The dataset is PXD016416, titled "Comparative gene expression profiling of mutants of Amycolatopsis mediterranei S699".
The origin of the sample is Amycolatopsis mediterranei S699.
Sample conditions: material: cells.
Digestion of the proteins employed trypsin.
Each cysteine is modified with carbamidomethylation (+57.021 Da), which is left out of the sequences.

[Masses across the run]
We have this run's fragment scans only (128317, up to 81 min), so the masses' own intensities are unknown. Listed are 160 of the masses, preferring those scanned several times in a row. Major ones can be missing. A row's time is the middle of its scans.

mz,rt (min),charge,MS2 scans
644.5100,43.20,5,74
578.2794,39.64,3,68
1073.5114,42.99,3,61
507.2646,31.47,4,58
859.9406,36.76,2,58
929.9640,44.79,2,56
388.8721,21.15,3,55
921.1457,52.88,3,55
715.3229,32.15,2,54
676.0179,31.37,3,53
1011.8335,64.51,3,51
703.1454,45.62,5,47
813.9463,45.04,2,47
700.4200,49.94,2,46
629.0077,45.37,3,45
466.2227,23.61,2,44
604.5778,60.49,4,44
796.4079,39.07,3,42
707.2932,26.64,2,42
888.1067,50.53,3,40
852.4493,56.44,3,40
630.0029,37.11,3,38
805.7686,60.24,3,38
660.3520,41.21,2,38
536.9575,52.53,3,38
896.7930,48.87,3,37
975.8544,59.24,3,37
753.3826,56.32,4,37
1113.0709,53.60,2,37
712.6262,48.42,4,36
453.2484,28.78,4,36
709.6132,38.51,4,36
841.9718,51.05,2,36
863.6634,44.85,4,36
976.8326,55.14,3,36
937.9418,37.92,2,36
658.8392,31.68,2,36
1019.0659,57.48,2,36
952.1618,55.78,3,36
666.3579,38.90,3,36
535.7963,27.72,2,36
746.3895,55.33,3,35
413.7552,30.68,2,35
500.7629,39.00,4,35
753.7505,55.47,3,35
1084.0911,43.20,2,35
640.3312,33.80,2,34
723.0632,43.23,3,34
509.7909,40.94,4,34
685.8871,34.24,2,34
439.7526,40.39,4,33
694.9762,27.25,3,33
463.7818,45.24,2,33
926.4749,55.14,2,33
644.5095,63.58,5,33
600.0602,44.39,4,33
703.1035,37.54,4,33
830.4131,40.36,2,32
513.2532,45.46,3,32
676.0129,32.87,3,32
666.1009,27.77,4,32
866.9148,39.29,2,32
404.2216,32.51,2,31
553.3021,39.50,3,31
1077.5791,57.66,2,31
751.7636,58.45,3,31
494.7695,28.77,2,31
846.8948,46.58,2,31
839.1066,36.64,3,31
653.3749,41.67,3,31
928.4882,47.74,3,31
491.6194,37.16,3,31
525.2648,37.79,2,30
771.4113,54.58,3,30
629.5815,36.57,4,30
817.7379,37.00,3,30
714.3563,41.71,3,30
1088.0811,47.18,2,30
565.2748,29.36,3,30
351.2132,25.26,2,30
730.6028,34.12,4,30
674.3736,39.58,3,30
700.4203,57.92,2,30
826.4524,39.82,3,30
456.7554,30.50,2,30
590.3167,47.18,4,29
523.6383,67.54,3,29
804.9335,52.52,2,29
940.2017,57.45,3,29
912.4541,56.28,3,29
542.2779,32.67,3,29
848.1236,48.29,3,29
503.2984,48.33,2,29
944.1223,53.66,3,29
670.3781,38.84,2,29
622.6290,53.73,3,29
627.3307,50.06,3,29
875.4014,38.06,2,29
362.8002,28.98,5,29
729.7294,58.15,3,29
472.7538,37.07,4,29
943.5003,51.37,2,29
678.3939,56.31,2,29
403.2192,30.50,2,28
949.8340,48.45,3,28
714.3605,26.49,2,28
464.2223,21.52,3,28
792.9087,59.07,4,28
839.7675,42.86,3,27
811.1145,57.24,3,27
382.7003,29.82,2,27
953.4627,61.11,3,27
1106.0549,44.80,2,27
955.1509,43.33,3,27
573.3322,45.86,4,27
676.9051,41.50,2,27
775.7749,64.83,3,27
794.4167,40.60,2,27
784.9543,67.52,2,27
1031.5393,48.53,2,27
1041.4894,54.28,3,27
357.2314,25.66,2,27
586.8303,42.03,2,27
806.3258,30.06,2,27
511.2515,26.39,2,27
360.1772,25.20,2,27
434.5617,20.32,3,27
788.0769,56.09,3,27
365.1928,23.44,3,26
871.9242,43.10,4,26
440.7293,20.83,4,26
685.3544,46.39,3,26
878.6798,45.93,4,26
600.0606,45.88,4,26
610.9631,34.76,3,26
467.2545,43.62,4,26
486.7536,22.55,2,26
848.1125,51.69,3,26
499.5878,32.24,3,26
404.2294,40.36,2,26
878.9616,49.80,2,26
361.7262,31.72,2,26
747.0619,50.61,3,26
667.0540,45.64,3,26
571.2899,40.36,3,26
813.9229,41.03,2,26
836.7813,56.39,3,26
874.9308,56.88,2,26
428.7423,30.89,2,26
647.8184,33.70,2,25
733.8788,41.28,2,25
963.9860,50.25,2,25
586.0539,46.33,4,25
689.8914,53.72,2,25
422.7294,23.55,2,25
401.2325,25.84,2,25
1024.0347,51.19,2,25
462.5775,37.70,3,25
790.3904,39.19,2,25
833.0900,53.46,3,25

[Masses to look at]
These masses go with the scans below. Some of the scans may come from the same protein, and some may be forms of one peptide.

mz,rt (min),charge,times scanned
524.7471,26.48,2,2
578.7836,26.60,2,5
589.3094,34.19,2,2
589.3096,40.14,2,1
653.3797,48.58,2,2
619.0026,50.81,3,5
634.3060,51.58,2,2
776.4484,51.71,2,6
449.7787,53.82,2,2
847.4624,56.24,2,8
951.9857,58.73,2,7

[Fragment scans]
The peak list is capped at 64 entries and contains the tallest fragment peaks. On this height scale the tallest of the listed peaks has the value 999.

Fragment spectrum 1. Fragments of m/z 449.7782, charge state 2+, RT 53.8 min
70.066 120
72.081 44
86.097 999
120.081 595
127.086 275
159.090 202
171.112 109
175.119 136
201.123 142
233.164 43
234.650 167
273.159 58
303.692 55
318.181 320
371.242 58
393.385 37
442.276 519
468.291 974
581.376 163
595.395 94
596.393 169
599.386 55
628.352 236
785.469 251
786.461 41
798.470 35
Peptide call: IGFLPPVR (very high)
From: Tryptophan--tRNA ligase (trpS, A0A9R0NRK9)
Fragment assignments: {"immonium P": 70.07, "immonium V": 72.08, "immonium L/I": 86.10, "immonium F": 120.08, "b2": 171.11, "y1": 175.12, "y4++": 234.65, "b3": 318.18, "y3": 371.24, "y4": 468.29, "y5": 581.38, "y7": 785.47}

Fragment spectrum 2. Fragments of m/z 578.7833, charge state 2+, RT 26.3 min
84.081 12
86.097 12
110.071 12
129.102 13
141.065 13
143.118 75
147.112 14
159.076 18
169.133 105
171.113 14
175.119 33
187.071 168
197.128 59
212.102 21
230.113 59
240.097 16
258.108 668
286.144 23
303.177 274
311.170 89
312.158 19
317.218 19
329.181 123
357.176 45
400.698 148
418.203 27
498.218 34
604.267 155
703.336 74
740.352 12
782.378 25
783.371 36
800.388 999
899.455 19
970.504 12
Peptide call: ADAVPVGEDQR (very high)
From: Tryptophan--tRNA ligase (trpS, A0A9R0NRK9)
Fragment assignments: {"int(AV-CO)": 143.12, "a2": 159.08, "int(VP-CO)": 169.13, "int(AV)": 171.11, "y1": 175.12, "b2": 187.07, "int(VP)": 197.13, "a3": 230.11, "b3-H2O": 240.10, "b3": 258.11, "y2": 303.18, "a4": 329.18, "b4": 357.18, "y7++": 400.70, "y3": 418.20, "int(PVGED)": 498.22, "y5": 604.27, "y6": 703.34, "y7-H2O": 782.38, "y7": 800.39, "y8": 899.46}

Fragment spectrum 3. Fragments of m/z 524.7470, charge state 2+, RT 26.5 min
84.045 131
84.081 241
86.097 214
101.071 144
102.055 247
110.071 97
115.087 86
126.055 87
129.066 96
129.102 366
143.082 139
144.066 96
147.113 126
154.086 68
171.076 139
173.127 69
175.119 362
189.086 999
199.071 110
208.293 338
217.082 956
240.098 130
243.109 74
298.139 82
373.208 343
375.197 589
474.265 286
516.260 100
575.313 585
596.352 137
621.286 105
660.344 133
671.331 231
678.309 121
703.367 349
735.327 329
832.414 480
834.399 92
Peptide call: SEEQTVAER (very high)
From: Tryptophan--tRNA ligase (trpS, A0A9R0NRK9)
Fragment assignments: {"immonium E-H2O": 84.05, "immonium Q": 101.07, "immonium E": 102.06, "y1": 175.12, "a2": 189.09, "b2-H2O": 199.07, "b2": 217.08, "y3": 375.20, "y4": 474.27, "y5": 575.31, "y6": 703.37, "y7": 832.41}
Probably co-isolated: DTVNTM[+15.9949]PEK (2+), giving y1 147.11, y3 373.21, y5 621.29, y6 735.33, y7 834.40

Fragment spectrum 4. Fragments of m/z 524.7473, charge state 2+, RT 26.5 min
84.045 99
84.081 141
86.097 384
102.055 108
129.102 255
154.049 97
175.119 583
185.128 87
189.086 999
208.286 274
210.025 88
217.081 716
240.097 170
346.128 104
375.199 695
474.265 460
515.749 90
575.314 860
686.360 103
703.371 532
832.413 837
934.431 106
Same precursor as scan 3 and at about the same time. The peaks in common include that scan's b2, y1, y3, y4, y5, y6 and y7.
Peptide call: SEEQTVAER (very high)
From: Tryptophan--tRNA ligase (trpS, A0A9R0NRK9)
Fragment assignments: {"immonium E-H2O": 84.05, "immonium E": 102.06, "y1": 175.12, "a2": 189.09, "b2": 217.08, "b3": 346.13, "y3": 375.20, "y4": 474.27, "p-H2O++": 515.75, "y5": 575.31, "y6": 703.37, "y7": 832.41}

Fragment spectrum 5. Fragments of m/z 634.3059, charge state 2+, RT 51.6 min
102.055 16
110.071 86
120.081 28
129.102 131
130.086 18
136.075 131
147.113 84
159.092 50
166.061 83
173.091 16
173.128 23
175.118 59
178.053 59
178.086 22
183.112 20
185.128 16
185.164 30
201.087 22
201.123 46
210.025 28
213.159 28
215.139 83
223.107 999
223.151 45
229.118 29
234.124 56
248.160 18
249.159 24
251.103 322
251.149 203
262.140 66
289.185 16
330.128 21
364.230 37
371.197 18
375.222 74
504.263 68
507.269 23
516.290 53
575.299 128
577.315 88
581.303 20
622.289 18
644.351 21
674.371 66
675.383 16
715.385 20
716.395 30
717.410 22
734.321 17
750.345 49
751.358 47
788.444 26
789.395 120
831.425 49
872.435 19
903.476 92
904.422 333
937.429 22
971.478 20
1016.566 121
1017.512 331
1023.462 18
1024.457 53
Peptide call: SYLDDVAELDK (very high)
From: Tryptophan--tRNA ligase (trpS, A0A9R0NRK9)
Fragment assignments: {"immonium E": 102.06, "y1-H2O": 129.10, "y1-NH3": 130.09, "immonium Y": 136.08, "y1": 147.11, "int(AE-CO)": 173.09, "int(AE)": 201.09, "int(LD-CO)": 201.12, "a2": 223.11, "int(LD)": 229.12, "b2": 251.10, "y2": 262.14, "int(DDV)": 330.13, "y3": 375.22, "y4": 504.26, "y5": 575.30, "y6": 674.37, "y7": 789.40, "y8": 904.42, "y9": 1017.51}
Probably co-isolated: IHLDALGGELTK (2+), giving y2 248.16, b2 251.15, b3 364.23, y7 717.41, y8 788.44, y9 903.48, y10 1016.57

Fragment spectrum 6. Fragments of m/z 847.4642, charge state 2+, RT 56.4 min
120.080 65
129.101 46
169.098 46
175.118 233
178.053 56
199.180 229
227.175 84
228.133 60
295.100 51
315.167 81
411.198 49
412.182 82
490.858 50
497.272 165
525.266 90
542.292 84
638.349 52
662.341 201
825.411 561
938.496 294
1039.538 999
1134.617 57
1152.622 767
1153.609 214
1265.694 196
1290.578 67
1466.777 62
Peptide call: AGVSNLLTIYSALTDR (very high)
From: Tryptophan--tRNA ligase (trpS, A0A9R0NRK9)
Fragment assignments: {"y1": 175.12, "int(LL-CO)": 199.18, "int(LL)": 227.18, "b3": 228.13, "b4": 315.17, "b5-H2O": 411.20, "b5-NH3": 412.18, "b6-NH3": 525.27, "b6": 542.29, "b7-NH3": 638.35, "y6": 662.34, "y7": 825.41, "y8": 938.50, "y9": 1039.54, "y10-H2O": 1134.62, "y10": 1152.62, "y11": 1265.69, "y13": 1466.78}

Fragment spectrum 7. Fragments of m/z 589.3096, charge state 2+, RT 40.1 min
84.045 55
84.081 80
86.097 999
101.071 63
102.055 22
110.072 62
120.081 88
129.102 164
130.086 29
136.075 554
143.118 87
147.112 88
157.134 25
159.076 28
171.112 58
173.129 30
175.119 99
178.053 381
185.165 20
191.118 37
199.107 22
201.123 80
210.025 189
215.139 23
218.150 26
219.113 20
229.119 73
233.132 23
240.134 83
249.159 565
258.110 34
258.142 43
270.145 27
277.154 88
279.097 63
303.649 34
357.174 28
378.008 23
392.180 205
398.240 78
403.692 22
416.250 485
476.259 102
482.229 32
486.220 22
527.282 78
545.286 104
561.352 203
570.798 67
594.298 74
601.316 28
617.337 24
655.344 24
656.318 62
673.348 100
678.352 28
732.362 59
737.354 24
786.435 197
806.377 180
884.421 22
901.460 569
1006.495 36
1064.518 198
Peptide call: IYDLQEPTAK (very high)
From: Tryptophan--tRNA ligase (trpS, A0A9R0NRK9)
Fragment assignments: {"immonium E-H2O": 84.05, "immonium K-NH3": 84.08, "immonium L/I": 86.10, "immonium Q": 101.07, "immonium E": 102.06, "y1-H2O": 129.10, "y1-NH3": 130.09, "immonium Y": 136.08, "y1": 147.11, "int(PT-CO)": 171.11, "int(PT)": 199.11, "y2-NH3": 201.12, "y2": 218.15, "int(DL)": 229.12, "a2": 249.16, "int(QE)": 258.11, "int(PTA)": 270.15, "b2": 277.15, "int(YD)": 279.10, "int(DLQ)": 357.17, "b3": 392.18, "y4-H2O": 398.24, "y4": 416.25, "int(DLQE)": 486.22, "y5-H2O": 527.28, "y5": 545.29, "y6-H2O": 655.34, "y6-NH3": 656.32, "y6": 673.35, "y7": 786.44, "y8": 901.46, "y9": 1064.52}

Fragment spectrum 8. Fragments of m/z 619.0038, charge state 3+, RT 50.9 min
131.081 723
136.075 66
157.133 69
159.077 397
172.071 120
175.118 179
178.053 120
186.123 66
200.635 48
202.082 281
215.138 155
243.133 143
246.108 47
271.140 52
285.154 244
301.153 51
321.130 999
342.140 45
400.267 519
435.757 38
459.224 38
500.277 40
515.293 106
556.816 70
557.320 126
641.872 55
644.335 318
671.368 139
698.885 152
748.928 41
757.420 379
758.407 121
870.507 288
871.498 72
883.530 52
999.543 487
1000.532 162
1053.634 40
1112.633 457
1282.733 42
Peptide call: SASNVNGIIELLEDPKR (very high)
From: Tryptophan--tRNA ligase (trpS, A0A9R0NRK9)
Fragment assignments: {"a2": 131.08, "b2": 159.08, "int(NG)": 172.07, "y1": 175.12, "y3++": 200.64, "int(SN)": 202.08, "int(IE-CO)": 215.14, "int(IE)": 243.13, "b3": 246.11, "int(VNG)": 271.14, "int(NGI)": 285.15, "int(SNV)": 301.15, "b4-H2O": 342.14, "y3": 400.27, "y7++": 435.76, "b5": 459.22, "y8++": 500.28, "y4": 515.29, "y9++": 556.82, "y11++": 641.87, "y5": 644.34, "y12++": 698.89, "y6": 757.42, "y7": 870.51, "y8": 999.54, "y9": 1112.63, "y11": 1282.73}

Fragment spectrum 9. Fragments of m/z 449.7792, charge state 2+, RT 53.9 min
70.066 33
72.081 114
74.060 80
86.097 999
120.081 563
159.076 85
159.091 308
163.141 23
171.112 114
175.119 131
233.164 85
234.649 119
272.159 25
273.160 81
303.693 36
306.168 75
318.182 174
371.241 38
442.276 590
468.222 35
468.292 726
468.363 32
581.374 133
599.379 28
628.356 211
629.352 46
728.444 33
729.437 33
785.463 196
Same precursor as scan 1 and at about the same time. Recurring here: scan 1's b2, b3, y1, y3, y4, y4++, y5 and y7.
Peptide call: IGFLPPVR (very high)
From: Tryptophan--tRNA ligase (trpS, A0A9R0NRK9)
Fragment assignments: {"immonium P": 70.07, "immonium V": 72.08, "immonium L/I": 86.10, "immonium F": 120.08, "b2": 171.11, "y1": 175.12, "y4++": 234.65, "b3": 318.18, "y3": 371.24, "y4": 468.29, "y5": 581.37, "y6": 728.44, "y7": 785.46}

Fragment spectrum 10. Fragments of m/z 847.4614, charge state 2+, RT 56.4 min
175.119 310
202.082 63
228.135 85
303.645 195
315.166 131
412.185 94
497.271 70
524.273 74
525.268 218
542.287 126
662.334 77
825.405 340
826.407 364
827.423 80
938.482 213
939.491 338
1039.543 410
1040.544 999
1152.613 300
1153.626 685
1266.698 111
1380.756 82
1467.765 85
The same precursor as scan 6 and at about the same time. Recurring here: scan 6's b4, b6, y1, y6, y7, y8, y9 and y10.
Peptide call: AGVSNLLTIYSALTDR (very high)
From: Tryptophan--tRNA ligase (trpS, A0A9R0NRK9)
Fragment assignments: {"y1": 175.12, "int(SN)": 202.08, "b3": 228.14, "b4": 315.17, "b5-NH3": 412.19, "b6-H2O": 524.27, "b6-NH3": 525.27, "b6": 542.29, "y6": 662.33, "y7": 825.41, "y8": 938.48, "y9": 1039.54, "y10": 1152.61}

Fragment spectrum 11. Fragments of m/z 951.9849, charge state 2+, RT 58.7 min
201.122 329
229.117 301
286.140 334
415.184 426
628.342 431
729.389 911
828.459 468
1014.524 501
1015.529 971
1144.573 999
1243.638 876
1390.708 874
Peptide call: DLGEVFVEWVTPIQDR (high)
From: Tryptophan--tRNA ligase (trpS, A0A9R0NRK9)
Fragment assignments: {"a2": 201.12, "b2": 229.12, "b3": 286.14, "b4": 415.18, "y5": 628.34, "y6": 729.39, "y7": 828.46, "y8": 1014.52}

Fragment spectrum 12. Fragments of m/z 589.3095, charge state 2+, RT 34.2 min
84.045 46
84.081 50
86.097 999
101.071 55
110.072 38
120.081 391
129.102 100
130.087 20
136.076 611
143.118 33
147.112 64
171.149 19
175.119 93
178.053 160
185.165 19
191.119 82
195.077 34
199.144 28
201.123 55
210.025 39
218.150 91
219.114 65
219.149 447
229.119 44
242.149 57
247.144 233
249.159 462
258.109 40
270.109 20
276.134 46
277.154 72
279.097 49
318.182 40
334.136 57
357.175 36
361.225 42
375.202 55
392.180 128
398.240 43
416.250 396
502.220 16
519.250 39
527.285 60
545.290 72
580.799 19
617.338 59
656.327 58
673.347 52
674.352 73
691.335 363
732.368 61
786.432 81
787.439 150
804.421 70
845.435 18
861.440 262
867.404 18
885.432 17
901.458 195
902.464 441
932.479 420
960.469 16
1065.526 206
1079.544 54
The same precursor as scan 7, but 6 min earlier. The peaks in common include scan 7's b3, y1, y2, y4, y5, y6, y7 and y8.
Peptide call: IYDLQEPTAK (very high)
From: Tryptophan--tRNA ligase (trpS, A0A9R0NRK9)
Fragment assignments: {"immonium E-H2O": 84.05, "immonium K-NH3": 84.08, "immonium L/I": 86.10, "immonium Q": 101.07, "y1-H2O": 129.10, "y1-NH3": 130.09, "immonium Y": 136.08, "y1": 147.11, "y2-NH3": 201.12, "y2": 218.15, "int(DL)": 229.12, "int(LQ)": 242.15, "a2": 249.16, "int(QE)": 258.11, "b2": 277.15, "int(YD)": 279.10, "int(DLQ)": 357.18, "b3": 392.18, "y4-H2O": 398.24, "y4": 416.25, "y5-H2O": 527.29, "y5": 545.29, "p-NH3++": 580.80, "y6-NH3": 656.33, "y6": 673.35, "y7": 786.43, "y8": 901.46, "b8": 960.47}
Probably co-isolated: VFAGITANTER (2+), giving y1 175.12, b2 247.14, b3 318.18, b4 375.20, y4 519.25, y6 691.34, y7 804.42, y8 861.44, y9 932.48, y10 1079.54

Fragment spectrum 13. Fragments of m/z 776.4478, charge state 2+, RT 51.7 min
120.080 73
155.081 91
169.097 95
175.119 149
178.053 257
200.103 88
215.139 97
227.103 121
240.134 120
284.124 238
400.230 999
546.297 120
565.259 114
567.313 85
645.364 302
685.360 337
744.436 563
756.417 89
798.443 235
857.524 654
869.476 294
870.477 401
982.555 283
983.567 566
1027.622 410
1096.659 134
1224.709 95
Peptide call: VSAAQLLAIGIDPQR (high)
From: Tryptophan--tRNA ligase (trpS, A0A9R0NRK9)
Fragment assignments: {"b2-H2O": 169.10, "y1": 175.12, "b3-H2O": 240.13, "y3": 400.23, "y6": 685.36, "y7": 798.44, "y8": 869.48, "y9": 982.56}

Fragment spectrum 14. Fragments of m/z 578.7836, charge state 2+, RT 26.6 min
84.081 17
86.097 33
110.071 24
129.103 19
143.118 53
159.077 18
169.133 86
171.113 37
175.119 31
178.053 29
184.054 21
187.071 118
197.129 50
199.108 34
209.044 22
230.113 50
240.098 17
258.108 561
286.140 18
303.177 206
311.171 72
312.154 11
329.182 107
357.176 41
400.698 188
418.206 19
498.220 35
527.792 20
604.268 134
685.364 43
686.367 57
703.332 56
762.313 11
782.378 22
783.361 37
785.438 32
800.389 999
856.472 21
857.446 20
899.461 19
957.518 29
The same precursor as scan 2 and at about the same time. Recurring here: that scan's y1, y2, y3, y5, y6, y7, y7++ and y8.
Peptide call: ADAVPVGEDQR (very high)
From: Tryptophan--tRNA ligase (trpS, A0A9R0NRK9)
Fragment assignments: {"int(AV-CO)": 143.12, "a2": 159.08, "int(VP-CO)": 169.13, "int(AV)": 171.11, "y1": 175.12, "b2": 187.07, "int(VP)": 197.13, "a3": 230.11, "b3-H2O": 240.10, "b3": 258.11, "int(DAV)": 286.14, "y2": 303.18, "a4": 329.18, "b4": 357.18, "y7++": 400.70, "y3": 418.21, "int(PVGED)": 498.22, "y5": 604.27, "y6": 703.33, "y7-H2O": 782.38, "y7-NH3": 783.36, "y7": 800.39, "y8": 899.46}

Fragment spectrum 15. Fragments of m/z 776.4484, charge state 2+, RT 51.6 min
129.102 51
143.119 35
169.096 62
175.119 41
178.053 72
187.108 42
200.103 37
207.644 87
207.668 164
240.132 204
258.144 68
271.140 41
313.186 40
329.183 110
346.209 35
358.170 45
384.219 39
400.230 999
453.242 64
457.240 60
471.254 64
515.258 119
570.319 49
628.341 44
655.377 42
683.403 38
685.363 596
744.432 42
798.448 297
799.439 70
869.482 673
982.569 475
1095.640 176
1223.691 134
The same precursor as scan 13 and at about the same time. Shared peaks include scan 13's y1, y3, y6, y7, y8 and y9.
Peptide call: VSAAQLLAIGIDPQR (very high)
From: Tryptophan--tRNA ligase (trpS, A0A9R0NRK9)
Fragment assignments: {"b2-H2O": 169.10, "y1": 175.12, "b2": 187.11, "int(AQ)": 200.10, "b3-H2O": 240.13, "b3": 258.14, "int(AAQ)": 271.14, "int(AQL)": 313.19, "b4": 329.18, "int(SAAQ)": 358.17, "y3": 400.23, "b5": 457.24, "y4": 515.26, "b6": 570.32, "y5": 628.34, "b7": 683.40, "y6": 685.36, "y7": 798.45, "y8": 869.48, "y9": 982.57, "y10": 1095.64}

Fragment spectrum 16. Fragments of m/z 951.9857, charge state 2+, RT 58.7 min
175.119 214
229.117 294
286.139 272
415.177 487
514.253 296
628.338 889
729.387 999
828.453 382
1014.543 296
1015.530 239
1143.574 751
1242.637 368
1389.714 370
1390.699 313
The same precursor as scan 11 and at about the same time. Shared peaks include that scan's b2, b3, b4, y5, y6, y7 and y8.
Peptide call: DLGEVFVEWVTPIQDR (very high)
From: Tryptophan--tRNA ligase (trpS, A0A9R0NRK9)
Fragment assignments: {"y1": 175.12, "b2": 229.12, "b3": 286.14, "b4": 415.18, "b5": 514.25, "y5": 628.34, "y6": 729.39, "y7": 828.45, "y8": 1014.54, "y9": 1143.57, "y10": 1242.64, "y11": 1389.71}

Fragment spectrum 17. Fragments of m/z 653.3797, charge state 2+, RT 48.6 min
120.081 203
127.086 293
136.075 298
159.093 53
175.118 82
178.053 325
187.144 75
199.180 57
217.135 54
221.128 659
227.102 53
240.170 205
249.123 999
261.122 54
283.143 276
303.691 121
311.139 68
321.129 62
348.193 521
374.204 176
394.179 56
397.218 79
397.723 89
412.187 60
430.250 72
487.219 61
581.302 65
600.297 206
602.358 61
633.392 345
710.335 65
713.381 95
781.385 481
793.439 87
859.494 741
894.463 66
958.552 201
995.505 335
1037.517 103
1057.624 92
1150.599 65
Peptide call: TFVVPEPYIIK (high)
From: Tryptophan--tRNA ligase (trpS, A0A9R0NRK9)
Fragment assignments: {"immonium F": 120.08, "immonium Y": 136.08, "a2": 221.13, "int(PE)": 227.10, "b2": 249.12, "int(PY)": 261.12, "b3": 348.19, "int(PYI)": 374.20, "y7++": 430.25, "int(PEPY)": 487.22, "y5": 633.39, "y7": 859.49, "y8": 958.55, "y9": 1057.62}

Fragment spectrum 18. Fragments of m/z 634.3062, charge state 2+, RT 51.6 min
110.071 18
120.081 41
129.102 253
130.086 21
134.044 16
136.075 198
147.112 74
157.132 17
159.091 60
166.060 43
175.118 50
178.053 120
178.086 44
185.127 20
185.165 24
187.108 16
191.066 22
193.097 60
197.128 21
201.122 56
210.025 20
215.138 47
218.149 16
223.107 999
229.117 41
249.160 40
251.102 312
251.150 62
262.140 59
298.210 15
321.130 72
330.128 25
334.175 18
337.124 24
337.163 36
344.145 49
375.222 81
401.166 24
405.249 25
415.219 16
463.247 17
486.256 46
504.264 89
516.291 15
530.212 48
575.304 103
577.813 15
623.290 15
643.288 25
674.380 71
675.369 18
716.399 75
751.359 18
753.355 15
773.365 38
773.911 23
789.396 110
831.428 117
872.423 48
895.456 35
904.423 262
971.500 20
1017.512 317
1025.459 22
The same precursor as scan 5 and at about the same time. The peaks in common include that scan's y1, y2, y3, y4, y5, y7, y8 and y9.
Peptide call: SYLDDVAELDK (very high)
From: Tryptophan--tRNA ligase (trpS, A0A9R0NRK9)
Fragment assignments: {"y1-H2O": 129.10, "y1-NH3": 130.09, "immonium Y": 136.08, "y1": 147.11, "int(LD-CO)": 201.12, "a2": 223.11, "int(LD)": 229.12, "b2": 251.10, "y2": 262.14, "int(DDV)": 330.13, "int(LDD)": 344.15, "y3": 375.22, "int(DDVA)": 401.17, "y4-H2O": 486.26, "y4": 504.26, "y5": 575.30, "y7": 789.40, "y8": 904.42, "y9": 1017.51}

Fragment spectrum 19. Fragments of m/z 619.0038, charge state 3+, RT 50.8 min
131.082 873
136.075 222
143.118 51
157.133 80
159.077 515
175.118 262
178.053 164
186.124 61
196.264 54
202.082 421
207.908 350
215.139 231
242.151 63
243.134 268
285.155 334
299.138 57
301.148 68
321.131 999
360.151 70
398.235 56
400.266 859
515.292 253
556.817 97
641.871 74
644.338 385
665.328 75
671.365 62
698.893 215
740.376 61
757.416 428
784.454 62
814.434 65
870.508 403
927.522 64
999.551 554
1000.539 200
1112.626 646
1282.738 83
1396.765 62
Same precursor as scan 8 and at about the same time. Recurring here: that scan's y6, y7, y8, y9, y9++, y11, y11++ and y12++.
Peptide call: SASNVNGIIELLEDPKR (very high)
From: Tryptophan--tRNA ligase (trpS, A0A9R0NRK9)
Fragment assignments: {"a2": 131.08, "b2": 159.08, "y1": 175.12, "int(SN)": 202.08, "int(IE-CO)": 215.14, "int(IE)": 243.13, "int(NGI)": 285.16, "int(SNV)": 301.15, "b4": 360.15, "y3": 400.27, "y4": 515.29, "y9++": 556.82, "y11++": 641.87, "y5": 644.34, "y12++": 698.89, "y6": 757.42, "y7": 870.51, "y8": 999.55, "y9": 1112.63, "y11": 1282.74, "y12": 1396.77}

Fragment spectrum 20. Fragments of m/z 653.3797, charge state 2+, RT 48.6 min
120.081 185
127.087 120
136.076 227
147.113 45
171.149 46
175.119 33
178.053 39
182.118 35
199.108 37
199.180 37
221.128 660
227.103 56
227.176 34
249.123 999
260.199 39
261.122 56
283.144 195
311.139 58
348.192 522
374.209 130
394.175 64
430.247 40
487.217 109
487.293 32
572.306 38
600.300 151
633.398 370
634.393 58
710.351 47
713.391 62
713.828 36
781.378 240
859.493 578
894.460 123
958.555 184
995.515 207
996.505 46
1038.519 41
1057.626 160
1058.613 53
The same precursor as scan 17 and at about the same time. Shared peaks include that scan's b2, b3, y5, y7, y7++, y8 and y9.
Peptide call: TFVVPEPYIIK (very high)
From: Tryptophan--tRNA ligase (trpS, A0A9R0NRK9)
Fragment assignments: {"immonium F": 120.08, "immonium Y": 136.08, "y1": 147.11, "int(PE-CO)": 199.11, "int(II-CO)": 199.18, "a2": 221.13, "int(PE)": 227.10, "int(II)": 227.18, "b2": 249.12, "y2": 260.20, "int(PY)": 261.12, "b3": 348.19, "int(PYI)": 374.21, "y7++": 430.25, "int(PEPY)": 487.22, "int(PYII)": 487.29, "int(PEPYI)": 600.30, "y5": 633.40, "int(PEPYII)": 713.39, "y7": 859.49, "y8": 958.56, "y9": 1057.63}

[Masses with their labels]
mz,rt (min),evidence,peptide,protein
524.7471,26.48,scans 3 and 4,SEEQTVAER,trpS
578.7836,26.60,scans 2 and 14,ADAVPVGEDQR,trpS
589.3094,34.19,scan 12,IYDLQEPTAK,trpS
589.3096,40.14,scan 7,IYDLQEPTAK,trpS
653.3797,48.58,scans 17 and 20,TFVVPEPYIIK,trpS
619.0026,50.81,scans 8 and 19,SASNVNGIIELLEDPKR,trpS
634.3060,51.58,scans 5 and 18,SYLDDVAELDK,trpS
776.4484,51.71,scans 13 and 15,VSAAQLLAIGIDPQR,trpS
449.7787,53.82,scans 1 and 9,IGFLPPVR,trpS
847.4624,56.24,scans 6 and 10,AGVSNLLTIYSALTDR,trpS
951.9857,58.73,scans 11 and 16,DLGEVFVEWVTPIQDR,trpS

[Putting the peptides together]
- Scans 1, 2, 3, 4, 5, 6, 7, 8, 9, 10, 11, 12, 13, 14, 15, 16, 17, 18, 19 and 20: 10 peptides of Tryptophan--tRNA ligase (trpS, A0A9R0NRK9). These scans cover residues 2-10, 71-85, 151-161, 181-191, 196-205, 209-225, 249-264, 284-299, 302-312 and 336-343 of its 343 residues.